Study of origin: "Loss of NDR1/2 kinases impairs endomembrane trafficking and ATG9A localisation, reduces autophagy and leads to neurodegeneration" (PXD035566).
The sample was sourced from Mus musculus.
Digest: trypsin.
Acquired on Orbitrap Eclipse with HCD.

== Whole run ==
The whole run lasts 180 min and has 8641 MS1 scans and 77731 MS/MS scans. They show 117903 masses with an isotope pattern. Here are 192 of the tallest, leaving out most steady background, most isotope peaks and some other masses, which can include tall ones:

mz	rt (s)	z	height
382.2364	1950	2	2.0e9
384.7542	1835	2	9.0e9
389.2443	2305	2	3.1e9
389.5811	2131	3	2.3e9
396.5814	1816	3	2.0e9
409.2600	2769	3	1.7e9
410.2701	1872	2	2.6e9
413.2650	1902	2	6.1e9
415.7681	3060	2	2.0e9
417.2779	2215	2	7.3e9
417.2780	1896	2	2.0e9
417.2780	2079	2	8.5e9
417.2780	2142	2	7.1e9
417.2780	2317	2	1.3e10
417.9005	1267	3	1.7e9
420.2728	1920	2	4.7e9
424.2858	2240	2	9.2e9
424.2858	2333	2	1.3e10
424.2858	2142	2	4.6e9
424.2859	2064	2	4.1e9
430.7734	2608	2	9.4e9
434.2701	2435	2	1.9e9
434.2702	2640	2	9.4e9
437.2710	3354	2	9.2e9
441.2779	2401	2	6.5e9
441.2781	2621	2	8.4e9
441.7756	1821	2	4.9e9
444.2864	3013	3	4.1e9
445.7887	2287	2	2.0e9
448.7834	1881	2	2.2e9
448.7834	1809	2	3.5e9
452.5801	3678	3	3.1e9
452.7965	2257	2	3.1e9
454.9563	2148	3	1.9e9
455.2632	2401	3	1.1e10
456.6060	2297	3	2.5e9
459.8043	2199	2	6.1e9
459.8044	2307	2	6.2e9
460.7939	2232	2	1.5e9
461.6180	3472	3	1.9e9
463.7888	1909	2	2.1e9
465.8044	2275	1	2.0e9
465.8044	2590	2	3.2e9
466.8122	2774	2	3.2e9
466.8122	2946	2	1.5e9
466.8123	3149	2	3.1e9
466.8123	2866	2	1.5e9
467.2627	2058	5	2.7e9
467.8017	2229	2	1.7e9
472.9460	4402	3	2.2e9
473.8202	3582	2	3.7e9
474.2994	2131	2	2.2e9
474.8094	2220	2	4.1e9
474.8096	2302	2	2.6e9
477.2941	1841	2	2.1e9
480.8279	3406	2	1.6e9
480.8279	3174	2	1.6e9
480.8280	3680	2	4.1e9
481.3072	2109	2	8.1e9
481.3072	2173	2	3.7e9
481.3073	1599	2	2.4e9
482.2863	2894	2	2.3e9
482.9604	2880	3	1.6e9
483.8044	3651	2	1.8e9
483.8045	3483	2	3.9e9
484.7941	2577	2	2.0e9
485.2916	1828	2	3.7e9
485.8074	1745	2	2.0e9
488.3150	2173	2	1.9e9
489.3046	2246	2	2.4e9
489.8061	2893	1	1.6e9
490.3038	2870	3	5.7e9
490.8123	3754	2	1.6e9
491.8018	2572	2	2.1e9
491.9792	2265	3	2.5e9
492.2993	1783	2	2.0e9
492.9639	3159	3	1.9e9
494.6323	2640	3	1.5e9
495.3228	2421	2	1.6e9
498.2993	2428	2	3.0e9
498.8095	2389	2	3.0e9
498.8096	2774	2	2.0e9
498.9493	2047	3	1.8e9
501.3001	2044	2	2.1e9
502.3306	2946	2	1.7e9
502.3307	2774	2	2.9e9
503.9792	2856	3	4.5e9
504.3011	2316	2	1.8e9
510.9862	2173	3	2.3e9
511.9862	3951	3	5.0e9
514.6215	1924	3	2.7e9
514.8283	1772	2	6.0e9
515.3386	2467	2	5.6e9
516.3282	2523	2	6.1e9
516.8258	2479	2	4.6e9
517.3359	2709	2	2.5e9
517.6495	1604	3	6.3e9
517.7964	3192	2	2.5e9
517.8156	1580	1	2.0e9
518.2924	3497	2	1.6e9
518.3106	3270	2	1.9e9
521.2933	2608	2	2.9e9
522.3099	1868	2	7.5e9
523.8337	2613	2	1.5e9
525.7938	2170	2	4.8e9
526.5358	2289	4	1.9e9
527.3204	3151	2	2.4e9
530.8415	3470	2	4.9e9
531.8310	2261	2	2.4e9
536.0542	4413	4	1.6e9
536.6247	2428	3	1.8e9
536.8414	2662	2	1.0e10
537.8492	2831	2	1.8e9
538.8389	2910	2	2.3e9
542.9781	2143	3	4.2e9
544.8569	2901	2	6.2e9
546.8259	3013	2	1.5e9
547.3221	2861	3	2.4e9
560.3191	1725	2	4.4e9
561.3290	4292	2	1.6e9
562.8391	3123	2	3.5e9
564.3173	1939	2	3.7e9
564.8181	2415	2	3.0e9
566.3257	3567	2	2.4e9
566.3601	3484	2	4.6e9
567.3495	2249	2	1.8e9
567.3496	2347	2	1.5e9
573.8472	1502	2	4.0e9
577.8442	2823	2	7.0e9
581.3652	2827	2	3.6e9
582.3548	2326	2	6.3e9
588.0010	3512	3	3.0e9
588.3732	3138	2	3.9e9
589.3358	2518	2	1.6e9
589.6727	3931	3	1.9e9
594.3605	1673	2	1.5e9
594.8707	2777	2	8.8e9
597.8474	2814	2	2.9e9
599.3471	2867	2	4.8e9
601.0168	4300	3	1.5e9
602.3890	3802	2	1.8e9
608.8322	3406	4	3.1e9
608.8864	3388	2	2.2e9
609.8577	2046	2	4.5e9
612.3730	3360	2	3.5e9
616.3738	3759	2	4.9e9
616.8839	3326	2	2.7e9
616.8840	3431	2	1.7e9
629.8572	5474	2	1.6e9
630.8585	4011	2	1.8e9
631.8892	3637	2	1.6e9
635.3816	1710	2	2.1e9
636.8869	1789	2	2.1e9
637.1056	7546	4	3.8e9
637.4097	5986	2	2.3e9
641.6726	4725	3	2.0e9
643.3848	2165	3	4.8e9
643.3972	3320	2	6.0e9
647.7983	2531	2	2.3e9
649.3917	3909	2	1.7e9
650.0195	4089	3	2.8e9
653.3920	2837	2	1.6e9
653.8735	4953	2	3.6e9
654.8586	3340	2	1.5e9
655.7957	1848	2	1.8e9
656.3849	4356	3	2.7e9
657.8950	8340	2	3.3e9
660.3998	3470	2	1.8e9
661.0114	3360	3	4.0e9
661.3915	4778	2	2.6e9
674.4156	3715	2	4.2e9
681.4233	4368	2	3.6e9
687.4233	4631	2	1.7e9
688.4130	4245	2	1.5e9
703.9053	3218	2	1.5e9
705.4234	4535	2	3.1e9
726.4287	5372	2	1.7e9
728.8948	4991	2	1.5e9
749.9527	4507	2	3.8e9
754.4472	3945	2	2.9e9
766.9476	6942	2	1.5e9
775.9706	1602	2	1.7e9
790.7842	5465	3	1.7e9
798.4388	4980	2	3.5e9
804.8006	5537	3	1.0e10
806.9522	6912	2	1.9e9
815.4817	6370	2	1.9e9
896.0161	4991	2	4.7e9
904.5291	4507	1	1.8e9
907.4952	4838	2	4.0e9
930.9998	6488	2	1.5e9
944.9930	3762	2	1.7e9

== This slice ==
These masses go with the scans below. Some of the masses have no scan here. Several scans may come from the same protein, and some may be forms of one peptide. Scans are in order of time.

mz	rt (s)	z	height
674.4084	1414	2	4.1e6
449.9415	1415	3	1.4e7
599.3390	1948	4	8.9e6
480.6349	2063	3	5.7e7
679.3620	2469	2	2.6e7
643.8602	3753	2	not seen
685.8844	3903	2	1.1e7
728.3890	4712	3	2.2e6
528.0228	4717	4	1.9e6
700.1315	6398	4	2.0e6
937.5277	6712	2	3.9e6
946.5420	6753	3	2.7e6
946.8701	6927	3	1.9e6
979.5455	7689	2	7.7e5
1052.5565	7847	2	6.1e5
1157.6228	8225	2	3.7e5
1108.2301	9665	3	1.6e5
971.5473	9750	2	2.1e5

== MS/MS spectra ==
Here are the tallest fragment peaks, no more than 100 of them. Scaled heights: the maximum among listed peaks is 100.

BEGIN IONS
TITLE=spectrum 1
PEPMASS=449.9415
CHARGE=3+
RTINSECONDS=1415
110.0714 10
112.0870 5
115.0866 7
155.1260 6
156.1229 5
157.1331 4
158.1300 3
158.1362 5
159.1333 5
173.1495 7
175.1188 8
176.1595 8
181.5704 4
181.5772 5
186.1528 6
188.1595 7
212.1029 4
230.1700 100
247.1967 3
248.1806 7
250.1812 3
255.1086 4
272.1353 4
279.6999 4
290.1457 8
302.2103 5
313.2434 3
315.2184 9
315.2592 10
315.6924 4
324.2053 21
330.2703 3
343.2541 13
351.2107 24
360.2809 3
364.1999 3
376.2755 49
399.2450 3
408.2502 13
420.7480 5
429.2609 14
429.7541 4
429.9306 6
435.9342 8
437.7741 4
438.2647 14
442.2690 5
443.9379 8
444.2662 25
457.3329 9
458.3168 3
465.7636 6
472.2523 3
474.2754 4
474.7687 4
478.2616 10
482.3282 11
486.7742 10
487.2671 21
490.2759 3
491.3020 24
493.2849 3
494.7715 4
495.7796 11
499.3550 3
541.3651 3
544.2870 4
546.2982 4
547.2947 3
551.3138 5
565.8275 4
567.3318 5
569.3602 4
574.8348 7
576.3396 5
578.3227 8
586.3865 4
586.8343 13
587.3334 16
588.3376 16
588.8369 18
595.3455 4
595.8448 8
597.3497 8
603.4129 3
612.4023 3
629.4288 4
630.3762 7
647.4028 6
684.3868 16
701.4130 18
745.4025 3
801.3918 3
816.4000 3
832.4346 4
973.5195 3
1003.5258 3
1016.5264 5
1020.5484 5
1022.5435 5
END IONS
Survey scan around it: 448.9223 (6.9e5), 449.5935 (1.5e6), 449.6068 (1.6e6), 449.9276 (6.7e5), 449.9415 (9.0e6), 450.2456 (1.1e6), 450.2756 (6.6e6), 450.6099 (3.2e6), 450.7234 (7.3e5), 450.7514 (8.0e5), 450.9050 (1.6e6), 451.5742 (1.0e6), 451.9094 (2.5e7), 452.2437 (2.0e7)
Ions assigned: 112.0870 -> imm R-NH3, 230.1700 -> cleaved tag, 250.1812 -> b2 2+, 315.2592 -> a1, 315.6924 -> y3-NH3 2+, 324.2053 -> y3 2+, 343.2541 -> b1, 351.2107 -> b4 2+, 376.2755 -> y1, 420.7480 -> b5-NH3 2+, 429.2609 -> b5 2+, 443.9379 -> prec-H2O 3+, 444.2662 -> prec-NH3 3+, 474.2754 -> y2-NH3, 478.2616 -> b6-NH3 2+, 482.3282 -> b2-NH3, 486.7742 -> b6 2+, 491.3020 -> y2, 494.7715 -> y6-NH3 2+, 499.3550 -> b2, 569.3602 -> b3-NH3, 586.3865 -> b3, 630.3762 -> y3-NH3, 647.4028 -> y3, 684.3868 -> b4-NH3, 701.4130 -> b4, 745.4025 -> y4-NH3, 832.4346 -> y5-NH3
First choice: [TMT6plex]-IRSDRDK[TMT6plex] (almost certain)
Protein: Cadherin-2 (Cdh2, P15116)

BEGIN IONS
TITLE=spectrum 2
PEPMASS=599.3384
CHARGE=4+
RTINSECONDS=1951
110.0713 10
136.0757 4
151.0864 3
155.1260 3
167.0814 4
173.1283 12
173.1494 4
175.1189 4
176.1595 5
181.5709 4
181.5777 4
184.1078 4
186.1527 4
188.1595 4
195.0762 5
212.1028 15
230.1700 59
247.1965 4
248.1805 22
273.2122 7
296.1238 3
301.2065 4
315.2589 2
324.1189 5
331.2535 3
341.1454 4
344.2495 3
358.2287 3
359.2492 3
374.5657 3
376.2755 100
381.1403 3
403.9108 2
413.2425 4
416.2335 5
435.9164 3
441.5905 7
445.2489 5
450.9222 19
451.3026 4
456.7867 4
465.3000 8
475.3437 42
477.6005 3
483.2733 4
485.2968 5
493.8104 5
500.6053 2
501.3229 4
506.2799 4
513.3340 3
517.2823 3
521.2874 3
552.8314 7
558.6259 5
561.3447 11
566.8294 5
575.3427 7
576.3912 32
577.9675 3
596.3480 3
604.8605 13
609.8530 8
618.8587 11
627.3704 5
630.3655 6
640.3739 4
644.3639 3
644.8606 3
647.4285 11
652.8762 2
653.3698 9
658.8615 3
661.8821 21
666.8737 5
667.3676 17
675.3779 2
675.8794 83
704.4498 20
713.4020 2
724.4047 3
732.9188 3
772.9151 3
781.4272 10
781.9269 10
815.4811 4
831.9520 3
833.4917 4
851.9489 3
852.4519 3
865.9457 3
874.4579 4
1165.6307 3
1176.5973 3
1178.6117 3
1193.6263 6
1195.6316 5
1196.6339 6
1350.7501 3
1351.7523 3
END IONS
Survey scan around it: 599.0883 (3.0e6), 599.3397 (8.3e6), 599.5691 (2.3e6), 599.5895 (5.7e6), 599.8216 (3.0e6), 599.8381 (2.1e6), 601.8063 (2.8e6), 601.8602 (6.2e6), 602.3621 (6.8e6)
Ions assigned: 136.0757 -> imm Y, 184.1078 -> int(NP-CO), 212.1028 -> int(NP), 230.1700 -> cleaved tag, 341.1454 -> int(PNE), 359.2492 -> y1-NH3, 376.2755 -> y1, 450.9222 -> b8 3+, 456.7867 -> b4-NH3 2+, 465.3000 -> b4 2+, 475.3437 -> y2, 483.2733 -> b9 3+, 485.2968 -> b5-NH3 2+, 493.8104 -> b5 2+, 521.2874 -> b10 3+, 566.8294 -> b6-NH3 2+, 575.3427 -> b6 2+, 576.3912 -> y3, 609.8530 -> b7-H2O 2+, 618.8587 -> b7 2+, 647.4285 -> y4, 666.8737 -> b8-H2O 2+, 667.3676 -> b8-NH3 2+, 675.8794 -> b8 2+, 704.4498 -> y5, 724.4047 -> b9 2+, 772.9151 -> b10-NH3 2+, 781.4272 -> b10 2+, 781.9269 -> b10 2+ 13C, 815.4811 -> y6-H2O, 833.4917 -> y6, 865.9457 -> b12-NH3 2+, 874.4579 -> b12 2+, 1350.7501 -> b8, 1351.7523 -> b8 13C
First choice: [TMT6plex]-RK[TMT6plex]GEGYSNPNEGATVK[TMT6plex] (almost certain)
Protein: Peptidyl-prolyl cis-trans isomerase FKBP5 (Fkbp5, Q64378)

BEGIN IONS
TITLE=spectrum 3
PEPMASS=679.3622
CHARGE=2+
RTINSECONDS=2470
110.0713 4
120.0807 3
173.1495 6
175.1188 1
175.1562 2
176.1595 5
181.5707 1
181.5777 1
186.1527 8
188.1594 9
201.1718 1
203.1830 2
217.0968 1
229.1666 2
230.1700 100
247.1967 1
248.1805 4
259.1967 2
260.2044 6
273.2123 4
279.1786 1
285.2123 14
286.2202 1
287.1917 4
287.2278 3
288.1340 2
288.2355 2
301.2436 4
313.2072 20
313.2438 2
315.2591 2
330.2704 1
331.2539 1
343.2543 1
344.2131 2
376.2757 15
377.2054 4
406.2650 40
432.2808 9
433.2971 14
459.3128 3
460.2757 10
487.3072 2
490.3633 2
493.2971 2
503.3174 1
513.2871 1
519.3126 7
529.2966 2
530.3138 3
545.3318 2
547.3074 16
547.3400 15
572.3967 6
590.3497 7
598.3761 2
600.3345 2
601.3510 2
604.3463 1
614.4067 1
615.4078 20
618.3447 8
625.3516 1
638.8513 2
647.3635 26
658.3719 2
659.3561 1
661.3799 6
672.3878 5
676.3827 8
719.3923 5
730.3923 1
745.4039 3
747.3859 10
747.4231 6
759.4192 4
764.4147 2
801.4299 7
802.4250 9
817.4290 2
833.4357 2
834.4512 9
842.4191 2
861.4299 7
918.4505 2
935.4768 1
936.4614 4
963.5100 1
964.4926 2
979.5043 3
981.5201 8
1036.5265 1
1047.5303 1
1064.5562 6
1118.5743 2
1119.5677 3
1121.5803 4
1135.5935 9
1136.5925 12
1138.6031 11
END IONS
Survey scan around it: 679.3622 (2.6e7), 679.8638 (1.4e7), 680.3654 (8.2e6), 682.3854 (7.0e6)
Ions assigned: 120.0807 -> imm F, 230.1700 -> cleaved tag, 376.2757 -> y1, 377.2054 -> b1, 433.2971 -> y2, 460.2757 -> b2-CH4SO, 530.3138 -> y3-NH3, 547.3074 -> b3-CH4SO, 547.3400 -> y3, 618.3447 -> b4-CH4SO, 647.3635 -> prec-CH4SO 2+, 658.3719 -> y4-H2O, 659.3561 -> y4-NH3, 676.3827 -> y4, 730.3923 -> y5-NH3, 747.3859 -> b5-CH4SO, 747.4231 -> y5, 817.4290 -> y6-NH3, 834.4512 -> y6, 861.4299 -> b6-CH4SO, 918.4505 -> b7-CH4SO, 963.5100 -> y7-H2O, 964.4926 -> y7-NH3, 981.5201 -> y7
First choice: [TMT6plex]-M[Oxidation]FSAENGK[TMT6plex] (almost certain)
Protein: Transaldolase (Taldo1, Q93092)

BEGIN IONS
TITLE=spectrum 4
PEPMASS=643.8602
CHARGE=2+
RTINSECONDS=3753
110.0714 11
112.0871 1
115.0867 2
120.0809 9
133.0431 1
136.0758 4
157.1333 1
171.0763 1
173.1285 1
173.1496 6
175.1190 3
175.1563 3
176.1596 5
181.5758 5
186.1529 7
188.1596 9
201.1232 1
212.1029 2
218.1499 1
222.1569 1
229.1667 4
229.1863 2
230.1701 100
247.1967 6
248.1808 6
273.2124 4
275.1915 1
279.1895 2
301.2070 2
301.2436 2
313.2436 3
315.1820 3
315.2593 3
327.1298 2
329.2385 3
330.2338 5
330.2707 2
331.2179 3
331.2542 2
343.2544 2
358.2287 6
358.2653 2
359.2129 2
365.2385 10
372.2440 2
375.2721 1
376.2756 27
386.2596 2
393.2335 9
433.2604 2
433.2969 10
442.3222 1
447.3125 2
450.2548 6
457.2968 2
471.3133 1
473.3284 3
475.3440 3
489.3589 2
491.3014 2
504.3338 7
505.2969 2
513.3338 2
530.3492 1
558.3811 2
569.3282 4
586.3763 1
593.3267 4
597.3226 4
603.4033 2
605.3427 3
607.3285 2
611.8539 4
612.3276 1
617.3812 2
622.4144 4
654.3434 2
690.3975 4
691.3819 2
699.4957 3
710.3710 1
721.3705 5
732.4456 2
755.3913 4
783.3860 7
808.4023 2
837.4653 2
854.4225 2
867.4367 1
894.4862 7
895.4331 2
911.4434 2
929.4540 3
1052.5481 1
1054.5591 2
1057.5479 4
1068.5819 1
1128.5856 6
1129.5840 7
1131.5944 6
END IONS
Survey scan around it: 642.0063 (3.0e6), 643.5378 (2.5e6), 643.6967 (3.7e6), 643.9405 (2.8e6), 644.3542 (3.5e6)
Ions assigned: 120.0809 -> imm F, 136.0758 -> imm Y, 230.1701 -> cleaved tag, 358.2653 -> y1-H2O, 365.2385 -> a1, 376.2756 -> y1, 393.2335 -> b1, 433.2969 -> y2, 450.2548 -> b2, 504.3338 -> y3, 569.3282 -> a3, 597.3226 -> b3, 654.3434 -> b4, 690.3975 -> y5, 755.3913 -> a5, 783.3860 -> b5, 837.4653 -> y6, 854.4225 -> b6, 894.4862 -> y7, 911.4434 -> b7
First choice: [TMT6plex]-YGFGEAGK[TMT6plex] (almost certain)
Protein: Peptidyl-prolyl cis-trans isomerase FKBP5 (Fkbp5, Q64378)

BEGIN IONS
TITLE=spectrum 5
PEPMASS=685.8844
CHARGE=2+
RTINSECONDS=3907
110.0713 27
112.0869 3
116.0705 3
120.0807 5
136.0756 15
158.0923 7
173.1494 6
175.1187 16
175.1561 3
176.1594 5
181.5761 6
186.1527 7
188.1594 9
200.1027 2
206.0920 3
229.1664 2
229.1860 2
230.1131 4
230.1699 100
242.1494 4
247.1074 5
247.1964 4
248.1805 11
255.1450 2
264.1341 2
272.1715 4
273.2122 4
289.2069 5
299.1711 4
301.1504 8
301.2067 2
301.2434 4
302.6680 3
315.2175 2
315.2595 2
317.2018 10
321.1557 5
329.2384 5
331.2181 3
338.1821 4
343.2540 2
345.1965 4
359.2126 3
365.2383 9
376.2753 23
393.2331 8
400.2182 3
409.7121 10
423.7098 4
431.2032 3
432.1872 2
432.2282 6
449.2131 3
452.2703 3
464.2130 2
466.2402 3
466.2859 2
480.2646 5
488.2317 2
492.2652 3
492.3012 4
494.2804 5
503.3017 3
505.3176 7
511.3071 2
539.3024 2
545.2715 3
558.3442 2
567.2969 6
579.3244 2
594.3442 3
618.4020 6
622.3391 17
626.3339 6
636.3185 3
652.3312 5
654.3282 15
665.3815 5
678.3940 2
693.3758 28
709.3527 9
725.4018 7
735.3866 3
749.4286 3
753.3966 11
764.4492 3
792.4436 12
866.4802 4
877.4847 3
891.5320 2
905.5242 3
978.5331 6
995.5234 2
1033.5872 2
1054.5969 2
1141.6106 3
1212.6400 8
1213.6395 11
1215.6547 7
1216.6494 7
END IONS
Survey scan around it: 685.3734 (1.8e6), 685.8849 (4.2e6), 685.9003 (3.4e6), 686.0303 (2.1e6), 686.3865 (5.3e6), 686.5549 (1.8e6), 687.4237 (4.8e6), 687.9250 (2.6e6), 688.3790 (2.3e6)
Ions assigned: 112.0869 -> imm R-NH3, 136.0756 -> imm Y, 158.0923 -> y1-NH3, 175.1187 -> y1, 230.1699 -> cleaved tag, 299.1711 -> int(QAV), 301.1504 -> int(TQA), 321.1557 -> y2-NH3, 338.1821 -> y2, 365.2383 -> a1, 393.2331 -> b1, 400.2182 -> int(TQAV), 449.2131 -> y3-NH3, 466.2402 -> y3, 466.2859 -> a2, 494.2804 -> b2, 579.3244 -> y4, 594.3442 -> a3, 622.3391 -> b3, 665.3815 -> a4, 678.3940 -> y5, 693.3758 -> b4, 749.4286 -> y6, 764.4492 -> a5, 792.4436 -> b5, 877.4847 -> y7, 905.5242 -> b6, 978.5331 -> y8, 1033.5872 -> b7
First choice: [TMT6plex]-YTQAVIQYR (almost certain)
Protein: Peptidyl-prolyl cis-trans isomerase FKBP5 (Fkbp5, Q64378)

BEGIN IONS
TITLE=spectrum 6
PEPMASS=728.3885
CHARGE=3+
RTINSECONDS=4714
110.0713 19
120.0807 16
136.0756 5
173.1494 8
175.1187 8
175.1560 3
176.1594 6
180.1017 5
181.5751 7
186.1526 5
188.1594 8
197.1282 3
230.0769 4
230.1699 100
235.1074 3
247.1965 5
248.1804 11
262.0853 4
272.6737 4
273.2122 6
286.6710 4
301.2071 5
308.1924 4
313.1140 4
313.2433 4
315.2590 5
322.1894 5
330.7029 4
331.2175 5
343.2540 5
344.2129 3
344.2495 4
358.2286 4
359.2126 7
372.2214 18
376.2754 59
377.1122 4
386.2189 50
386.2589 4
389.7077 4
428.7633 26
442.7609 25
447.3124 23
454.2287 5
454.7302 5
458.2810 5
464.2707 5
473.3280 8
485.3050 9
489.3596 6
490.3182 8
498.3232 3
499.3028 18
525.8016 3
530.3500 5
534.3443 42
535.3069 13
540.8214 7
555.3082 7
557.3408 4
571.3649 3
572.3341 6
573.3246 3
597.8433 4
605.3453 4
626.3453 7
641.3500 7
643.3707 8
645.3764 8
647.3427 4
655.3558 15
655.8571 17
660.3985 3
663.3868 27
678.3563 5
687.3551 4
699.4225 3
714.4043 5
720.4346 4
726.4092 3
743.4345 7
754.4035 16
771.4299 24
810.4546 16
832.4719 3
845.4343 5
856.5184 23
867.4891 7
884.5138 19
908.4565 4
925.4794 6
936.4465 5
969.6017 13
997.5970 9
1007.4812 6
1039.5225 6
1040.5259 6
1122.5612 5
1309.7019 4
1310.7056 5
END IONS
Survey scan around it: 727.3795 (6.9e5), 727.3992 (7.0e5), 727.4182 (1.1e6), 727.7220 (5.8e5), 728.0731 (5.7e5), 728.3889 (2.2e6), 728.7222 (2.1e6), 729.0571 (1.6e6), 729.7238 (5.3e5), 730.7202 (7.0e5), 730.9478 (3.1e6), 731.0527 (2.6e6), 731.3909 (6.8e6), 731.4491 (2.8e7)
Ions assigned: 120.0807 -> imm F, 230.0769 -> int(ND), 230.1699 -> cleaved tag, 262.0853 -> int(M[Oxidation]N), 286.6710 -> b3 2+, 322.1894 -> b4 2+, 376.2754 -> y1, 377.1122 -> int(M[Oxidation]ND), 386.2189 -> b5 2+, 442.7609 -> b6 2+, 447.3124 -> y2, 454.7302 -> y6-NH3 2+, 499.3028 -> b7 2+, 534.3443 -> y3, 555.3082 -> b3-NH3, 572.3341 -> b3, 626.3453 -> b4-NH3, 643.3707 -> b4, 645.3764 -> y4-H2O, 663.3868 -> y4, 678.3563 -> b10-H2O 2+, 687.3551 -> b10 2+, 743.4345 -> a5, 754.4035 -> b5-NH3, 771.4299 -> b5, 810.4546 -> y5, 856.5184 -> a6, 867.4891 -> b6-NH3, 884.5138 -> b6, 908.4565 -> y6-NH3, 925.4794 -> y6, 969.6017 -> a7, 997.5970 -> b7, 1039.5225 -> y7, 1040.5259 -> y7 13C, 1122.5612 -> y8-CH4SO, 1309.7019 -> b10-CH4SO, 1310.7056 -> b10-CH4SO 13C
First choice: [TMT6plex]-RGEAQLLM[Oxidation]NDFESAK[TMT6plex] (almost certain)
Protein: Peptidyl-prolyl cis-trans isomerase FKBP5 (Fkbp5, Q64378)

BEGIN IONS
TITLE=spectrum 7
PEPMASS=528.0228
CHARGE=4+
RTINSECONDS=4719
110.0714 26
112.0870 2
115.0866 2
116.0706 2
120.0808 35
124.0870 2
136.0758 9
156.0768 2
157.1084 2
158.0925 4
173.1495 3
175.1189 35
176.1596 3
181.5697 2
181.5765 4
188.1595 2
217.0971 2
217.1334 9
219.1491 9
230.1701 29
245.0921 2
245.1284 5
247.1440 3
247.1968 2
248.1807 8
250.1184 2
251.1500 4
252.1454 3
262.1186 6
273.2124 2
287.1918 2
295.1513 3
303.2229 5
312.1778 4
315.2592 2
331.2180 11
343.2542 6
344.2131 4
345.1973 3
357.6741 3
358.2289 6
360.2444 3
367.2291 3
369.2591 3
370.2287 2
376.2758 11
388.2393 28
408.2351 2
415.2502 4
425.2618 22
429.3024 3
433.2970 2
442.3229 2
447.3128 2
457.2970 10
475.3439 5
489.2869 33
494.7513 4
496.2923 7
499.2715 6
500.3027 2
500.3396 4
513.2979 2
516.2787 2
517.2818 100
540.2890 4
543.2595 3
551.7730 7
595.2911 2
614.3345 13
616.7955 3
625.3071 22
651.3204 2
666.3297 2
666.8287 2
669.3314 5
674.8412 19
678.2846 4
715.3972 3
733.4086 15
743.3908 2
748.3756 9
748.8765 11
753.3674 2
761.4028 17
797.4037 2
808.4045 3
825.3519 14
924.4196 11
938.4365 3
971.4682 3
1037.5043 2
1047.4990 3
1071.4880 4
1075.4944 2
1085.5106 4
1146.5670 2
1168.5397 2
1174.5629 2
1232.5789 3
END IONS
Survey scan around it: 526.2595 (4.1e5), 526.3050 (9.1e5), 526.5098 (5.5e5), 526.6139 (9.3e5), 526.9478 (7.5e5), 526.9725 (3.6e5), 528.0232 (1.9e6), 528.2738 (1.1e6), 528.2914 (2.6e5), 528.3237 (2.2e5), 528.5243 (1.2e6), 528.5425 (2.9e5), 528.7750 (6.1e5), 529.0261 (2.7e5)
Ions assigned: 110.0714 -> imm H, 112.0870 -> imm R-NH3, 120.0808 -> imm F, 136.0758 -> imm Y, 157.1084 -> y1-H2O, 158.0925 -> y1-NH3, 175.1189 -> y1, 217.1334 -> int(PF-CO), 219.1491 -> int(FV-CO), 230.1701 -> cleaved tag, 245.1284 -> int(PF), 247.1440 -> int(FV), 251.1500 -> int(LH), 262.1186 -> int(FN), 295.1513 -> y2-NH3, 303.2229 -> a1, 312.1778 -> y2, 331.2180 -> b1, 360.2444 -> a2, 370.2287 -> b2-H2O, 388.2393 -> b2, 408.2351 -> y3-NH3, 425.2618 -> y3, 489.2869 -> a3, 494.7513 -> y7 2+, 499.2715 -> b3-H2O, 517.2818 -> b3, 540.2890 -> y4, 543.2595 -> y8-NH3 2+, 551.7730 -> y8 2+, 614.3345 -> b4, 616.7955 -> y9-NH3 2+, 625.3071 -> y9 2+, 651.3204 -> y5-H2O, 666.3297 -> y10-NH3 2+, 666.8287 -> y10-NH3 2+ 13C, 669.3314 -> y5, 674.8412 -> y10 2+, 733.4086 -> a5, 743.3908 -> b5-H2O, 748.3756 -> y11 2+, 748.8765 -> y11 2+ 13C, 761.4028 -> b5, 808.4045 -> y6-NH3, 971.4682 -> y7-NH3, 1085.5106 -> y8-NH3, 1232.5789 -> y9-NH3
First choice: [TMT6plex]-TGEPFVFNYREDLHR (almost certain)
Protein: Cotranscriptional regulator ARB2A (Arb2a, Q3TNH5)

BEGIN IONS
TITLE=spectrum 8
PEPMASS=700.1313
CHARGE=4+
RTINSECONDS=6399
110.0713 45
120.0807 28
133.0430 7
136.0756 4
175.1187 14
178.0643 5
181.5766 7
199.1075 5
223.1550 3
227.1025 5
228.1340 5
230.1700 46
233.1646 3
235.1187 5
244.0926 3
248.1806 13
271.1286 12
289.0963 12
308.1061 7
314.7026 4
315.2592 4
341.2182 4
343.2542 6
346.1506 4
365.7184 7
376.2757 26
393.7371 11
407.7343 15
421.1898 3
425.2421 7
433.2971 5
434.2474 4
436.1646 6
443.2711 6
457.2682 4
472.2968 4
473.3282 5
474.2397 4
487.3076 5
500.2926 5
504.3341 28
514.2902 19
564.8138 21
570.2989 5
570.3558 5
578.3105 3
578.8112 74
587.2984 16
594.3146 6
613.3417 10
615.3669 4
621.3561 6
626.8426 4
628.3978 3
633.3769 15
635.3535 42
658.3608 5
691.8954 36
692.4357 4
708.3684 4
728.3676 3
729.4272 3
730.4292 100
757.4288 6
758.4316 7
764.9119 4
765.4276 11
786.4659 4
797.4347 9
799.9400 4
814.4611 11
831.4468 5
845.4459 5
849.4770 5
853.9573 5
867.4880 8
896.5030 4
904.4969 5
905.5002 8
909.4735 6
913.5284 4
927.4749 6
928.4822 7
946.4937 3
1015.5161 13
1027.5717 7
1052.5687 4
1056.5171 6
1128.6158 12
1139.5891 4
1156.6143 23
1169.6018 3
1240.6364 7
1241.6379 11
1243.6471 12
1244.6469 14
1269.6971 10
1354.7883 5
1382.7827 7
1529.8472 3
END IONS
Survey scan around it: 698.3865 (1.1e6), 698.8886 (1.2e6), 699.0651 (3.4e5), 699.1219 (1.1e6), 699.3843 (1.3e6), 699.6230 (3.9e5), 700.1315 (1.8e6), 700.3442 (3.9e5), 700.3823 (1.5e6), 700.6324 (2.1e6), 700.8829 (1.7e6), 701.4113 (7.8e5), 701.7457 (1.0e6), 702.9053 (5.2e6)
Ions assigned: 110.0713 -> imm H, 120.0807 -> imm F, 133.0430 -> imm C(cam), 199.1075 -> int(PE-CO), 227.1025 -> int(PE), 230.1700 -> cleaved tag, 235.1187 -> int(HP), 244.0926 -> int(NE), 289.0963 -> int(C[Carbamidomethyl]Q), 308.1061 -> int(FC[Carbamidomethyl]), 314.7026 -> b3 2+, 365.7184 -> y4 2+, 376.2757 -> y1, 407.7343 -> b5 2+, 421.1898 -> int(LFC[Carbamidomethyl]), 425.2421 -> y5-H2O 2+, 434.2474 -> y5 2+, 436.1646 -> int(FC[Carbamidomethyl]Q), 457.2682 -> b6 2+, 487.3076 -> y2-NH3, 504.3341 -> y2, 514.2902 -> b7 2+, 570.2989 -> b8-NH3 2+, 578.8112 -> b8 2+, 615.3669 -> y3-H2O, 626.8426 -> b9-NH3 2+, 628.3978 -> b3, 633.3769 -> y3, 635.3535 -> b9 2+, 691.8954 -> b10 2+, 708.3684 -> y9 2+, 730.4292 -> y4, 764.9119 -> y10 2+, 765.4276 -> b11 2+, 786.4659 -> a5, 797.4347 -> b5-NH3, 814.4611 -> b5, 845.4459 -> b12 2+, 849.4770 -> y5-H2O, 867.4880 -> y5, 896.5030 -> b6-NH3, 909.4735 -> b13 2+, 913.5284 -> b6, 1027.5717 -> b7, 1128.6158 -> a8, 1139.5891 -> b8-NH3, 1156.6143 -> b8, 1269.6971 -> b9, 1354.7883 -> a10, 1382.7827 -> b10, 1529.8472 -> b11
First choice: [TMT6plex]-RIEGEVNEILFC[Carbamidomethyl]QLHPEQK[TMT6plex] (almost certain)
Protein: eEF1A lysine and N-terminal methyltransferase (Mettl13, Q91YR5)

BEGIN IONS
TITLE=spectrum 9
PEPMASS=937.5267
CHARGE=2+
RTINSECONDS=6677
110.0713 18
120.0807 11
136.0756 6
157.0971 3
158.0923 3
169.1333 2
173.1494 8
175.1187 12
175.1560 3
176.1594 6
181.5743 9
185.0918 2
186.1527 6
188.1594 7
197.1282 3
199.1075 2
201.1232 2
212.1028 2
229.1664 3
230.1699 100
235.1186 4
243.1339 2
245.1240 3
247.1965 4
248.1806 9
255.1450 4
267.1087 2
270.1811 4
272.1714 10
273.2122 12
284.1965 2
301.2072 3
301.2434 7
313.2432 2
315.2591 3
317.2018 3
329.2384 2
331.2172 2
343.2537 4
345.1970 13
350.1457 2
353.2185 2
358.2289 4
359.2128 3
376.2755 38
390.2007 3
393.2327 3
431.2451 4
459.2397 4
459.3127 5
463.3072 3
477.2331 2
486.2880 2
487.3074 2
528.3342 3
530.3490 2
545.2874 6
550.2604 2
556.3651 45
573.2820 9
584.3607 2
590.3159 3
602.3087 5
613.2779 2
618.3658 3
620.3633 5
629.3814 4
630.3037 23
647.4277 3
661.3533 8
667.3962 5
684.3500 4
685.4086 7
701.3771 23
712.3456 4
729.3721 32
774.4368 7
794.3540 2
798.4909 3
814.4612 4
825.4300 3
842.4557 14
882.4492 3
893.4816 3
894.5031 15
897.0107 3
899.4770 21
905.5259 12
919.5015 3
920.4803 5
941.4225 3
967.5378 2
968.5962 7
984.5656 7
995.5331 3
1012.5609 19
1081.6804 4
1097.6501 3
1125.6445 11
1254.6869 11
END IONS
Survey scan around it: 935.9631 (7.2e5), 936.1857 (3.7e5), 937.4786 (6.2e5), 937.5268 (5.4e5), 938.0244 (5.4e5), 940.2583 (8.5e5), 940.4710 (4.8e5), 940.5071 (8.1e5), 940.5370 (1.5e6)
Ions assigned: 230.1699 -> cleaved tag, 270.1811 -> int(GVI), 284.1965 -> int(IGL), 317.2018 -> a1, 345.1970 -> b1, 376.2755 -> y1, 431.2451 -> a2, 459.2397 -> b2, 459.3127 -> y2-CH4SO, 545.2874 -> a3, 556.3651 -> y3-CH4SO, 573.2820 -> b3, 602.3087 -> a4, 613.2779 -> b4-NH3, 620.3633 -> y3, 630.3037 -> b4, 685.4086 -> y4-CH4SO, 701.3771 -> a5, 712.3456 -> b5-NH3, 729.3721 -> b5, 798.4909 -> y5-CH4SO, 814.4612 -> a6, 825.4300 -> b6-NH3, 842.4557 -> b6, 882.4492 -> b7-NH3, 899.4770 -> b7, 905.5259 -> prec-CH4SO 2+, 968.5962 -> y7-CH4SO, 984.5656 -> a8, 995.5331 -> b8-NH3, 1012.5609 -> b8, 1081.6804 -> y8-CH4SO, 1097.6501 -> a9, 1125.6445 -> b9, 1254.6869 -> b10
First choice: [TMT6plex]-DNNGVIGLLEPM[Oxidation]K[TMT6plex] (almost certain)
Protein: Regulator of chromosome condensation (Rcc1, Q8VE37)

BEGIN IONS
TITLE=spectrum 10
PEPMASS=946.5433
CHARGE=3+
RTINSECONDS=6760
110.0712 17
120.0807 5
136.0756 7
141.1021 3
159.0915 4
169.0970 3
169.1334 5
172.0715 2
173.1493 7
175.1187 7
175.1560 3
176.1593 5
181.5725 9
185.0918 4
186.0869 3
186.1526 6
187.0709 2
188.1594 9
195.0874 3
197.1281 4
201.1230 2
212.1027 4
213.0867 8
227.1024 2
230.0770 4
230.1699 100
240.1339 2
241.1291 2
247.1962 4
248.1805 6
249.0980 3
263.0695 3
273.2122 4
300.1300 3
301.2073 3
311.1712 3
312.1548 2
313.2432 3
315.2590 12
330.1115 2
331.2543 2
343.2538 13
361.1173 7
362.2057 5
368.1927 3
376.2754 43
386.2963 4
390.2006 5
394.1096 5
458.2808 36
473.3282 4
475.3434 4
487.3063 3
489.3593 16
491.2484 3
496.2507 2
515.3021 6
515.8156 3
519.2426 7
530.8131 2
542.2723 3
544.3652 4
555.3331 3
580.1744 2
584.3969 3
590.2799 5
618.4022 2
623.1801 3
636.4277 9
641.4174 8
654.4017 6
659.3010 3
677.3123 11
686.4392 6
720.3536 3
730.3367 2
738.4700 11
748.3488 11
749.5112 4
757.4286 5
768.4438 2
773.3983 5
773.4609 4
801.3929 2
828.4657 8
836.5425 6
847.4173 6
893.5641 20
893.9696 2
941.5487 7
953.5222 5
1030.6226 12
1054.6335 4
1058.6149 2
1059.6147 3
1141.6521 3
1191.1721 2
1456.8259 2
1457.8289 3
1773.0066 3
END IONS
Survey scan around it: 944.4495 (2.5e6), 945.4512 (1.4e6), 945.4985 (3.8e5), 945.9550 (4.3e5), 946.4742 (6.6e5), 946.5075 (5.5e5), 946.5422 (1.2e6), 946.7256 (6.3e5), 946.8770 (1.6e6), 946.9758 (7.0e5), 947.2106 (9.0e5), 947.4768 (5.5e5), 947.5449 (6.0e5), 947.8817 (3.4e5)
Ions assigned: 230.1699 -> cleaved tag, 300.1300 -> int(NGQ), 311.1712 -> int(PVN), 312.1548 -> int(DPV), 315.2590 -> a1, 343.2538 -> b1, 368.1927 -> int(PVNG), 376.2754 -> y1, 458.2808 -> b2, 475.3434 -> y2, 496.2507 -> int(PVNGQ), 555.3331 -> b3, 654.4017 -> b4, 686.4392 -> y4, 768.4438 -> b5, 953.5222 -> b7, 1058.6149 -> y7, 1059.6147 -> y7 13C, 1456.8259 -> y11, 1457.8289 -> y11 13C
First choice: [TMT6plex]-IDPVNGQITTIAVLDRESPNVK[TMT6plex] (almost certain)
Protein: Cadherin-2 (Cdh2, P15116)

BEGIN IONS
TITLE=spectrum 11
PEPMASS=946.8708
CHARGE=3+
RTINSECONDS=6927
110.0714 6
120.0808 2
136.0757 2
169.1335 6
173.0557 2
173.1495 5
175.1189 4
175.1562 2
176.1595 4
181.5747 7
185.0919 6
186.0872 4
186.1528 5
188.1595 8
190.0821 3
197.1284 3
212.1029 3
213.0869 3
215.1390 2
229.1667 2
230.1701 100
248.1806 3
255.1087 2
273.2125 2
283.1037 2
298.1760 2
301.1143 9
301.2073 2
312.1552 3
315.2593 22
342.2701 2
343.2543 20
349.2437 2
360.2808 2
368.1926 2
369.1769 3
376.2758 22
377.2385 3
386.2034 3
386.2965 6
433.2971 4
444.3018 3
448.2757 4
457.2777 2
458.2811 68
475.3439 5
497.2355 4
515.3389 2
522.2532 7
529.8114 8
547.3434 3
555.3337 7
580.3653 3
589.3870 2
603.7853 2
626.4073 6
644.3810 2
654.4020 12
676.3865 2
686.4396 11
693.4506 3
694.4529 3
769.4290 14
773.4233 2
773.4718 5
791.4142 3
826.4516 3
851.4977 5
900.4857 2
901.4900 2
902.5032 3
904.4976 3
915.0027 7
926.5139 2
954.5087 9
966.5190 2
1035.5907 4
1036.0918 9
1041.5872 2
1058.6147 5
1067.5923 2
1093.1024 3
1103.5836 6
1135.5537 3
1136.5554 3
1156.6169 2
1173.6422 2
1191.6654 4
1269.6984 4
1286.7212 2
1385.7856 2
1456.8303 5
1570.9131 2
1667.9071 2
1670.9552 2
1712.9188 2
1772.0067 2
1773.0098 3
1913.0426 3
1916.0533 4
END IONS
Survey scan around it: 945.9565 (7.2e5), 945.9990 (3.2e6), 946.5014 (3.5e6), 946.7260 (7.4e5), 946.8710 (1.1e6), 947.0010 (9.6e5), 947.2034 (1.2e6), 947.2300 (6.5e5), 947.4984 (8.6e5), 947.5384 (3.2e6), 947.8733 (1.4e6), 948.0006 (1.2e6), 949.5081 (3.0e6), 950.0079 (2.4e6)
Compared with scan 10, the neutral mass is about 0.98 Da heavier. Recurring here: scan 10's b2, b3, b4, y1, y2, y4, y7 and y11. Shifted by that mass: scan 10's b5 to 769.4290, b7 to 954.5087.
Ions assigned: 169.1335 -> int(PV-CO), 173.0557 -> int(N[Deamidated]G), 185.0919 -> int(SP), 186.0872 -> int(GQ), 197.1284 -> int(PV), 212.1029 -> int(PN), 213.0869 -> int(DP), 215.1390 -> int(IT), 230.1701 -> cleaved tag, 301.1143 -> int(N[Deamidated]GQ), 312.1552 -> int(DPV), 315.2593 -> a1, 343.2543 -> b1, 369.1769 -> int(PVN[Deamidated]G), 376.2758 -> y1, 458.2811 -> b2, 475.3439 -> y2, 497.2355 -> int(PVN[Deamidated]GQ), 529.8114 -> y7 2+, 555.3337 -> b3, 589.3870 -> y3, 626.4073 -> a4, 654.4020 -> b4, 686.4396 -> y4, 769.4290 -> b5, 773.4718 -> y5, 826.4516 -> b6, 926.5139 -> a7, 954.5087 -> b7, 1035.5907 -> y17 2+, 1036.0918 -> y17 2+ 13C, 1041.5872 -> y7-NH3, 1058.6147 -> y7, 1067.5923 -> b8, 1093.1024 -> y18 2+, 1156.6169 -> y8-NH3, 1173.6422 -> y8, 1269.6984 -> b10, 1286.7212 -> y9, 1385.7856 -> y10, 1456.8303 -> y11, 1670.9552 -> y13, 1772.0067 -> y14, 1773.0098 -> y14 13C
First choice: [TMT6plex]-IDPVN[Deamidated]GQITTIAVLDRESPNVK[TMT6plex] (almost certain)
Protein: Cadherin-2 (Cdh2, P15116)

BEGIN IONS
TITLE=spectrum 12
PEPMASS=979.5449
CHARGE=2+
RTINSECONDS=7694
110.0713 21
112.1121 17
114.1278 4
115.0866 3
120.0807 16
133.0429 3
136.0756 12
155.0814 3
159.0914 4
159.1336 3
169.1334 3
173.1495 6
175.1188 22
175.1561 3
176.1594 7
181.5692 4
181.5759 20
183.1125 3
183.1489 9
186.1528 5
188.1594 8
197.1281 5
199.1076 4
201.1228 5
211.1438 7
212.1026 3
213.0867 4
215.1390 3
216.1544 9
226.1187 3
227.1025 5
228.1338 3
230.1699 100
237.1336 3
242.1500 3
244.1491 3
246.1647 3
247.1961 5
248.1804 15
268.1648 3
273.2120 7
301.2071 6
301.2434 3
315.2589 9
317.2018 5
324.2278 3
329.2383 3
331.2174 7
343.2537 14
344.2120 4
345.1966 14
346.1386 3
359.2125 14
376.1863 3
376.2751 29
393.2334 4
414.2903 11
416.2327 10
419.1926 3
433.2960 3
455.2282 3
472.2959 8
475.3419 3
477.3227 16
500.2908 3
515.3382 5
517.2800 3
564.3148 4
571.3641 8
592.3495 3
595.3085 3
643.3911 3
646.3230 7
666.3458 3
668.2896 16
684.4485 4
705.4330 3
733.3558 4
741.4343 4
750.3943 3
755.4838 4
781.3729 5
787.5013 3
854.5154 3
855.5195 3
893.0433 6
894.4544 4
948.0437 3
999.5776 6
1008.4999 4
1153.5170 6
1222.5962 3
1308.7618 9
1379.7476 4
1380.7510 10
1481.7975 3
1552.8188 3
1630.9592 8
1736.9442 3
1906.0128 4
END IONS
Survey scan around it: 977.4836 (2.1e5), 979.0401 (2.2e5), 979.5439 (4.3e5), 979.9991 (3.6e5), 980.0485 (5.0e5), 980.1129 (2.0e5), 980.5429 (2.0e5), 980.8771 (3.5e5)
Ions assigned: 175.1188 -> y1, 230.1699 -> cleaved tag, 315.2589 -> a1, 343.2537 -> b1, 414.2903 -> b2, 515.3382 -> b3, 741.4343 -> b5, 854.5154 -> b6, 855.5195 -> b6 13C, 1379.7476 -> y12-CH4SO
First choice: [TMT6plex]-LATPELLEM[Oxidation]AQVLER (highly likely)
Protein: eEF1A lysine and N-terminal methyltransferase (Mettl13, Q91YR5)

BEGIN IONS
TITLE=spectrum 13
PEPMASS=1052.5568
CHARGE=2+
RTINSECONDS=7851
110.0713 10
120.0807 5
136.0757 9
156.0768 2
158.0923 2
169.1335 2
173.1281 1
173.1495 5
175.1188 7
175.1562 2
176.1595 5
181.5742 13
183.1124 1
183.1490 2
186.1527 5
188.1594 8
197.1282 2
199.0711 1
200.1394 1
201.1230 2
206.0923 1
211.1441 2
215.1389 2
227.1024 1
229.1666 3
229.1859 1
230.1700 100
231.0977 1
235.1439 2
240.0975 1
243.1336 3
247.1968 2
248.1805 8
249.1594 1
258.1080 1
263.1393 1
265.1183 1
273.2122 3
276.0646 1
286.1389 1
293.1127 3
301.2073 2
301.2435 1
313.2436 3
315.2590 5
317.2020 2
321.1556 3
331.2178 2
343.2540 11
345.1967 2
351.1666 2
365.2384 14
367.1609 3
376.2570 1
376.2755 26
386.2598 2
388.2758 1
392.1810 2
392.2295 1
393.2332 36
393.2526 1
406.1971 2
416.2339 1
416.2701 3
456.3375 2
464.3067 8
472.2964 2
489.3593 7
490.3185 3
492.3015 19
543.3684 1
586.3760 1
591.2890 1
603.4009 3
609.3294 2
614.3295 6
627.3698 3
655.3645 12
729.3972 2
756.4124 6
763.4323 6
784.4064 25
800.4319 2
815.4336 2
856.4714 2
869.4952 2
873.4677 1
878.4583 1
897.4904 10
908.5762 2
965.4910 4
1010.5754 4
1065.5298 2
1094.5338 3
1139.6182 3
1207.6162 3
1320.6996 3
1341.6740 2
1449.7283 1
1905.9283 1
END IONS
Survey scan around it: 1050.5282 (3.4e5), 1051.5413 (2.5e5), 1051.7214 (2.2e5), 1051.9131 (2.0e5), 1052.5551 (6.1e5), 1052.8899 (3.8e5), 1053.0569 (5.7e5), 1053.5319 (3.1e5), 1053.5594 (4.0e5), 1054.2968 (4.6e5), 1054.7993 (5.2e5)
Ions assigned: 136.0757 -> imm Y, 215.1389 -> int(EL-CO), 230.1700 -> cleaved tag, 235.1439 -> int(VY-CO), 243.1336 -> int(EL), 263.1393 -> int(VY), 265.1183 -> int(YE-CO), 276.0646 -> int(DC[Carbamidomethyl]), 293.1127 -> int(YE), 365.2384 -> a1, 376.2755 -> y1, 392.1810 -> int(VYE), 393.2332 -> b1, 406.1971 -> int(YEL), 464.3067 -> a2, 489.3593 -> y2, 492.3015 -> b2, 586.3760 -> y3-NH3, 603.4009 -> y3, 627.3698 -> a3, 655.3645 -> b3, 756.4124 -> a4, 763.4323 -> y4, 784.4064 -> b4, 869.4952 -> a5, 878.4583 -> y5, 897.4904 -> b5, 965.4910 -> y6, 1010.5754 -> b6, 1094.5338 -> y7, 1139.6182 -> b7, 1207.6162 -> y8, 1320.6996 -> y9, 1341.6740 -> b9
First choice: [TMT6plex]-YVYELLESDC[Carbamidomethyl]NLK[TMT6plex] (almost certain)
Protein: Cotranscriptional regulator ARB2A (Arb2a, Q3TNH5)

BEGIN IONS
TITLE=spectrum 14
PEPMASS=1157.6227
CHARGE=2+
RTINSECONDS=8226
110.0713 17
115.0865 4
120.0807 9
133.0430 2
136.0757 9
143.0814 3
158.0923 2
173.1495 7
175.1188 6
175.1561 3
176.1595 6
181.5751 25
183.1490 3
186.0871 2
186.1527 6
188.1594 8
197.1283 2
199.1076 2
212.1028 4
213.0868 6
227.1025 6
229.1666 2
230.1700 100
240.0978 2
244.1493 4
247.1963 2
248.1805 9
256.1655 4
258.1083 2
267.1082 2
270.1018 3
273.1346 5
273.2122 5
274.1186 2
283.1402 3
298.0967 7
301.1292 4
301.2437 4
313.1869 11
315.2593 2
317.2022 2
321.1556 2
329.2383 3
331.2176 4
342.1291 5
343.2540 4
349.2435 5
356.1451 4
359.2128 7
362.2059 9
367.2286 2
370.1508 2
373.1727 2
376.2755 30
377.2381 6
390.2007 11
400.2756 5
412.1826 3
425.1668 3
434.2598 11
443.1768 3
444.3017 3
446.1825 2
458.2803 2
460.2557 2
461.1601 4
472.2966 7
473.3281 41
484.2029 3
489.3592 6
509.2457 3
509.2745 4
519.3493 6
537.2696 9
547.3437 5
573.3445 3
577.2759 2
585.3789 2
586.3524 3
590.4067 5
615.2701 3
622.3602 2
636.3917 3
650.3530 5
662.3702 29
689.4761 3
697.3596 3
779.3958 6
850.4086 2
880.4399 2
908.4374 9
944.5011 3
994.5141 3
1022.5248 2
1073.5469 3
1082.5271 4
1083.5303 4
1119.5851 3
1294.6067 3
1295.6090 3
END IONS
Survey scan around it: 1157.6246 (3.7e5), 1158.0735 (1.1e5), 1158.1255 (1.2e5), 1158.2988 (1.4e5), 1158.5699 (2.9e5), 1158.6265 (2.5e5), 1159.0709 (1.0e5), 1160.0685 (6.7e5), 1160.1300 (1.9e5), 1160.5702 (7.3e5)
Ions assigned: 120.0807 -> imm F, 136.0757 -> imm Y, 230.1700 -> cleaved tag, 283.1402 -> int(PNA), 349.2435 -> a1, 376.2755 -> y1, 377.2381 -> b1, 412.1826 -> int(PNAE), 434.2598 -> b2, 489.3592 -> y2, 519.3493 -> a3, 547.3437 -> b3, 590.4067 -> y3, 662.3702 -> b4, 689.4761 -> y4, 944.5011 -> b7, 1073.5469 -> b8
First choice: [TMT6plex]-FGIDPNAELM[Oxidation]YEVTLK[TMT6plex] (almost certain)
Protein: Peptidyl-prolyl cis-trans isomerase FKBP5 (Fkbp5, Q64378)

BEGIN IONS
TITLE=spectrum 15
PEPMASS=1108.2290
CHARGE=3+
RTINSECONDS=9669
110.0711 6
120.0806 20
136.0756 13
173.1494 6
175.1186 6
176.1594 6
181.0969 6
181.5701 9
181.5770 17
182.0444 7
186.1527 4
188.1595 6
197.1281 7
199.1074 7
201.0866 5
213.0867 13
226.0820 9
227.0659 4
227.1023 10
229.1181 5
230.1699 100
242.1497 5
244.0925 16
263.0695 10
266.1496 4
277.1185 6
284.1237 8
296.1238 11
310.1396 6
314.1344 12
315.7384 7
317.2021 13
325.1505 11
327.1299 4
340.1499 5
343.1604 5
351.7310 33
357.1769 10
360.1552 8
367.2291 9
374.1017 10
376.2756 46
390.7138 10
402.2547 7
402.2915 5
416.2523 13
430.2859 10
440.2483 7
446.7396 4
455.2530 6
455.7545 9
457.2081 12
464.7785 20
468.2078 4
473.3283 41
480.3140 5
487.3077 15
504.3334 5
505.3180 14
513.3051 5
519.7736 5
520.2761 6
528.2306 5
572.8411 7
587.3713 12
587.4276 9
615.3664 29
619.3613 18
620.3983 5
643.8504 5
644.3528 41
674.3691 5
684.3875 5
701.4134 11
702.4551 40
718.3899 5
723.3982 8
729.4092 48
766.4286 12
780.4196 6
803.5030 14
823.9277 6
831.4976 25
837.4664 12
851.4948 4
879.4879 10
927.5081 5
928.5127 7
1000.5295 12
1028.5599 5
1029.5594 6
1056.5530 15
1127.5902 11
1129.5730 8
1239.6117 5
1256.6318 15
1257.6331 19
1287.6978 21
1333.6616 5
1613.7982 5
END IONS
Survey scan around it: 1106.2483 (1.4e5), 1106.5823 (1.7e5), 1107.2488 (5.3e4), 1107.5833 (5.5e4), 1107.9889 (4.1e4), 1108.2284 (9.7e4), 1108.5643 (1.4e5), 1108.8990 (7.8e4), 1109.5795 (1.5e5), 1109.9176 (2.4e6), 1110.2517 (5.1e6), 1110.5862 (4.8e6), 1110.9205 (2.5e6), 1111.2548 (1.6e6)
Ions assigned: 120.0806 -> imm F, 136.0756 -> imm Y, 230.1699 -> cleaved tag, 296.1238 -> int(PDT-H2O), 314.1344 -> int(PDT), 351.7310 -> b2 2+, 360.1552 -> int(PFD), 376.2756 -> y1, 416.2523 -> b3 2+, 457.2081 -> int(PPFD), 464.7785 -> b4 2+, 487.3077 -> y2-H2O, 505.3180 -> y2, 513.3051 -> b5 2+, 587.4276 -> b1, 619.3613 -> y3, 644.3528 -> b7 2+, 702.4551 -> b2, 766.4286 -> y4, 803.5030 -> a3, 823.9277 -> b10 2+, 831.4976 -> b3, 837.4664 -> y5, 1000.5295 -> y6, 1129.5730 -> y7, 1287.6978 -> b7, 1333.6616 -> y9
First choice: [TMT6plex]-K[TMT6plex]DEPPFDFPDTLEGFEYAFNEK[TMT6plex] (almost certain)
Protein: Cotranscriptional regulator ARB2A (Arb2a, Q3TNH5)

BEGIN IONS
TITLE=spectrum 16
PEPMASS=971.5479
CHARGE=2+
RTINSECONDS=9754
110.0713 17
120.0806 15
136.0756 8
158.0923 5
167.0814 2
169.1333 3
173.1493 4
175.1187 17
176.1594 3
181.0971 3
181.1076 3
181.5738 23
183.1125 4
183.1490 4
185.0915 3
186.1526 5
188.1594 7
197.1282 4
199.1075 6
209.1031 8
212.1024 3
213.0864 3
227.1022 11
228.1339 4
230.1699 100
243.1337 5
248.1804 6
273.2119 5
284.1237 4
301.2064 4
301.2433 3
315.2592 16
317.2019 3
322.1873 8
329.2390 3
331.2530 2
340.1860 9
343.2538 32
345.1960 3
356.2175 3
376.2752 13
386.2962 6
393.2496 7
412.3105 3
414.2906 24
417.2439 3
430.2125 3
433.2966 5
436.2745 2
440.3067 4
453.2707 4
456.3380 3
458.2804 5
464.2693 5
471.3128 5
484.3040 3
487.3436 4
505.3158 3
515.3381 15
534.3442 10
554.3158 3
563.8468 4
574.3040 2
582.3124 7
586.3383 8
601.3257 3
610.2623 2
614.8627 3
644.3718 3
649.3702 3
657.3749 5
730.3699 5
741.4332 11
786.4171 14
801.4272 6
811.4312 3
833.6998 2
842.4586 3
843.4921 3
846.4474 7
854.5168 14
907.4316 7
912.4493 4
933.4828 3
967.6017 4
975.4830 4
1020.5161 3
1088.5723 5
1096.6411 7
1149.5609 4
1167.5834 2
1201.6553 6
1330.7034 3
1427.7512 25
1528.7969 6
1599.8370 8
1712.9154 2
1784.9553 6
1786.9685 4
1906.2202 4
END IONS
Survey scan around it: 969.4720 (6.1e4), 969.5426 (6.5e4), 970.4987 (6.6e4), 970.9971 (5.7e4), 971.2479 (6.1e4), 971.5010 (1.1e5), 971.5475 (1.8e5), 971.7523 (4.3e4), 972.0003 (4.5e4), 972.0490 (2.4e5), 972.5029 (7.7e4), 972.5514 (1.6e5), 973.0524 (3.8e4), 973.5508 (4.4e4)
Against scan 12, this peptide measures about 15.99 Da lighter. Shared peaks include that scan's b1, b2, b3, b5, b6 and y1.
Ions assigned: 158.0923 -> y1-NH3, 175.1187 -> y1, 230.1699 -> cleaved tag, 315.2592 -> a1, 340.1860 -> int(PEL), 343.2538 -> b1, 356.2175 -> int(ELL), 386.2962 -> a2, 414.2906 -> b2, 417.2439 -> y3, 430.2125 -> int(MAQV), 453.2707 -> int(PELL), 487.3436 -> a3, 515.3381 -> b3, 582.3124 -> int(PELLE), 644.3718 -> y5, 741.4332 -> b5, 846.4474 -> y7, 854.5168 -> b6, 967.6017 -> b7, 975.4830 -> y8, 1088.5723 -> y9, 1096.6411 -> b8, 1201.6553 -> y10, 1330.7034 -> y11, 1427.7512 -> y12, 1528.7969 -> y13, 1599.8370 -> y14
First choice: [TMT6plex]-LATPELLEMAQVLER (almost certain)
Protein: eEF1A lysine and N-terminal methyltransferase (Mettl13, Q91YR5)

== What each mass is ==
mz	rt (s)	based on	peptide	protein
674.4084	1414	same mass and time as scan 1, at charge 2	[TMT6plex]-IRSDRDK[TMT6plex]	Cdh2
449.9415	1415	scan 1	[TMT6plex]-IRSDRDK[TMT6plex]	Cdh2
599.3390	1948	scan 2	[TMT6plex]-RK[TMT6plex]GEGYSNPNEGATVK[TMT6plex]	Fkbp5
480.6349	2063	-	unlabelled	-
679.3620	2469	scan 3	[TMT6plex]-M[Oxidation]FSAENGK[TMT6plex]	Taldo1
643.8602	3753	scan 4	[TMT6plex]-YGFGEAGK[TMT6plex]	Fkbp5
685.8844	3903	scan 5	[TMT6plex]-YTQAVIQYR	Fkbp5
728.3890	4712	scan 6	[TMT6plex]-RGEAQLLM[Oxidation]NDFESAK[TMT6plex]	Fkbp5
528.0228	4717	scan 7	[TMT6plex]-TGEPFVFNYREDLHR	Arb2a
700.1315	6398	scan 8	[TMT6plex]-RIEGEVNEILFC[Carbamidomethyl]QLHPEQK[TMT6plex]	Mettl13
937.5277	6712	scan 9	[TMT6plex]-DNNGVIGLLEPM[Oxidation]K[TMT6plex]	Rcc1
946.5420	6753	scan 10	[TMT6plex]-IDPVNGQITTIAVLDRESPNVK[TMT6plex]	Cdh2
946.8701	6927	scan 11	[TMT6plex]-IDPVN[Deamidated]GQITTIAVLDRESPNVK[TMT6plex]	Cdh2
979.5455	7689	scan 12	[TMT6plex]-LATPELLEM[Oxidation]AQVLER	Mettl13
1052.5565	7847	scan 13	[TMT6plex]-YVYELLESDC[Carbamidomethyl]NLK[TMT6plex]	Arb2a
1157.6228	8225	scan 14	[TMT6plex]-FGIDPNAELM[Oxidation]YEVTLK[TMT6plex]	Fkbp5
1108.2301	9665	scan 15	[TMT6plex]-K[TMT6plex]DEPPFDFPDTLEGFEYAFNEK[TMT6plex]	Arb2a
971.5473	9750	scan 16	[TMT6plex]-LATPELLEMAQVLER	Mettl13

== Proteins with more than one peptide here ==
- Scans 1, 10 and 11: 2 peptides of Cadherin-2 (Cdh2, P15116). These scans cover residues 183-189 and 546-567 of its 906 residues.
- Scans 2, 4, 5, 6 and 14: 5 peptides of Peptidyl-prolyl cis-trans isomerase FKBP5 (Fkbp5, Q64378). These scans cover residues 154-169, 223-230, 233-248, 284-292 and 357-371 of its 456 residues.
- Scans 7, 13 and 15: 3 peptides of Cotranscriptional regulator ARB2A (Arb2a, Q3TNH5). These scans cover residues 49-70, 78-92 and 108-120 of its 417 residues.
- Scans 8, 12 and 16: 2 peptides of eEF1A lysine and N-terminal methyltransferase (Mettl13, Q91YR5). These scans cover residues 640-673 of its 698 residues.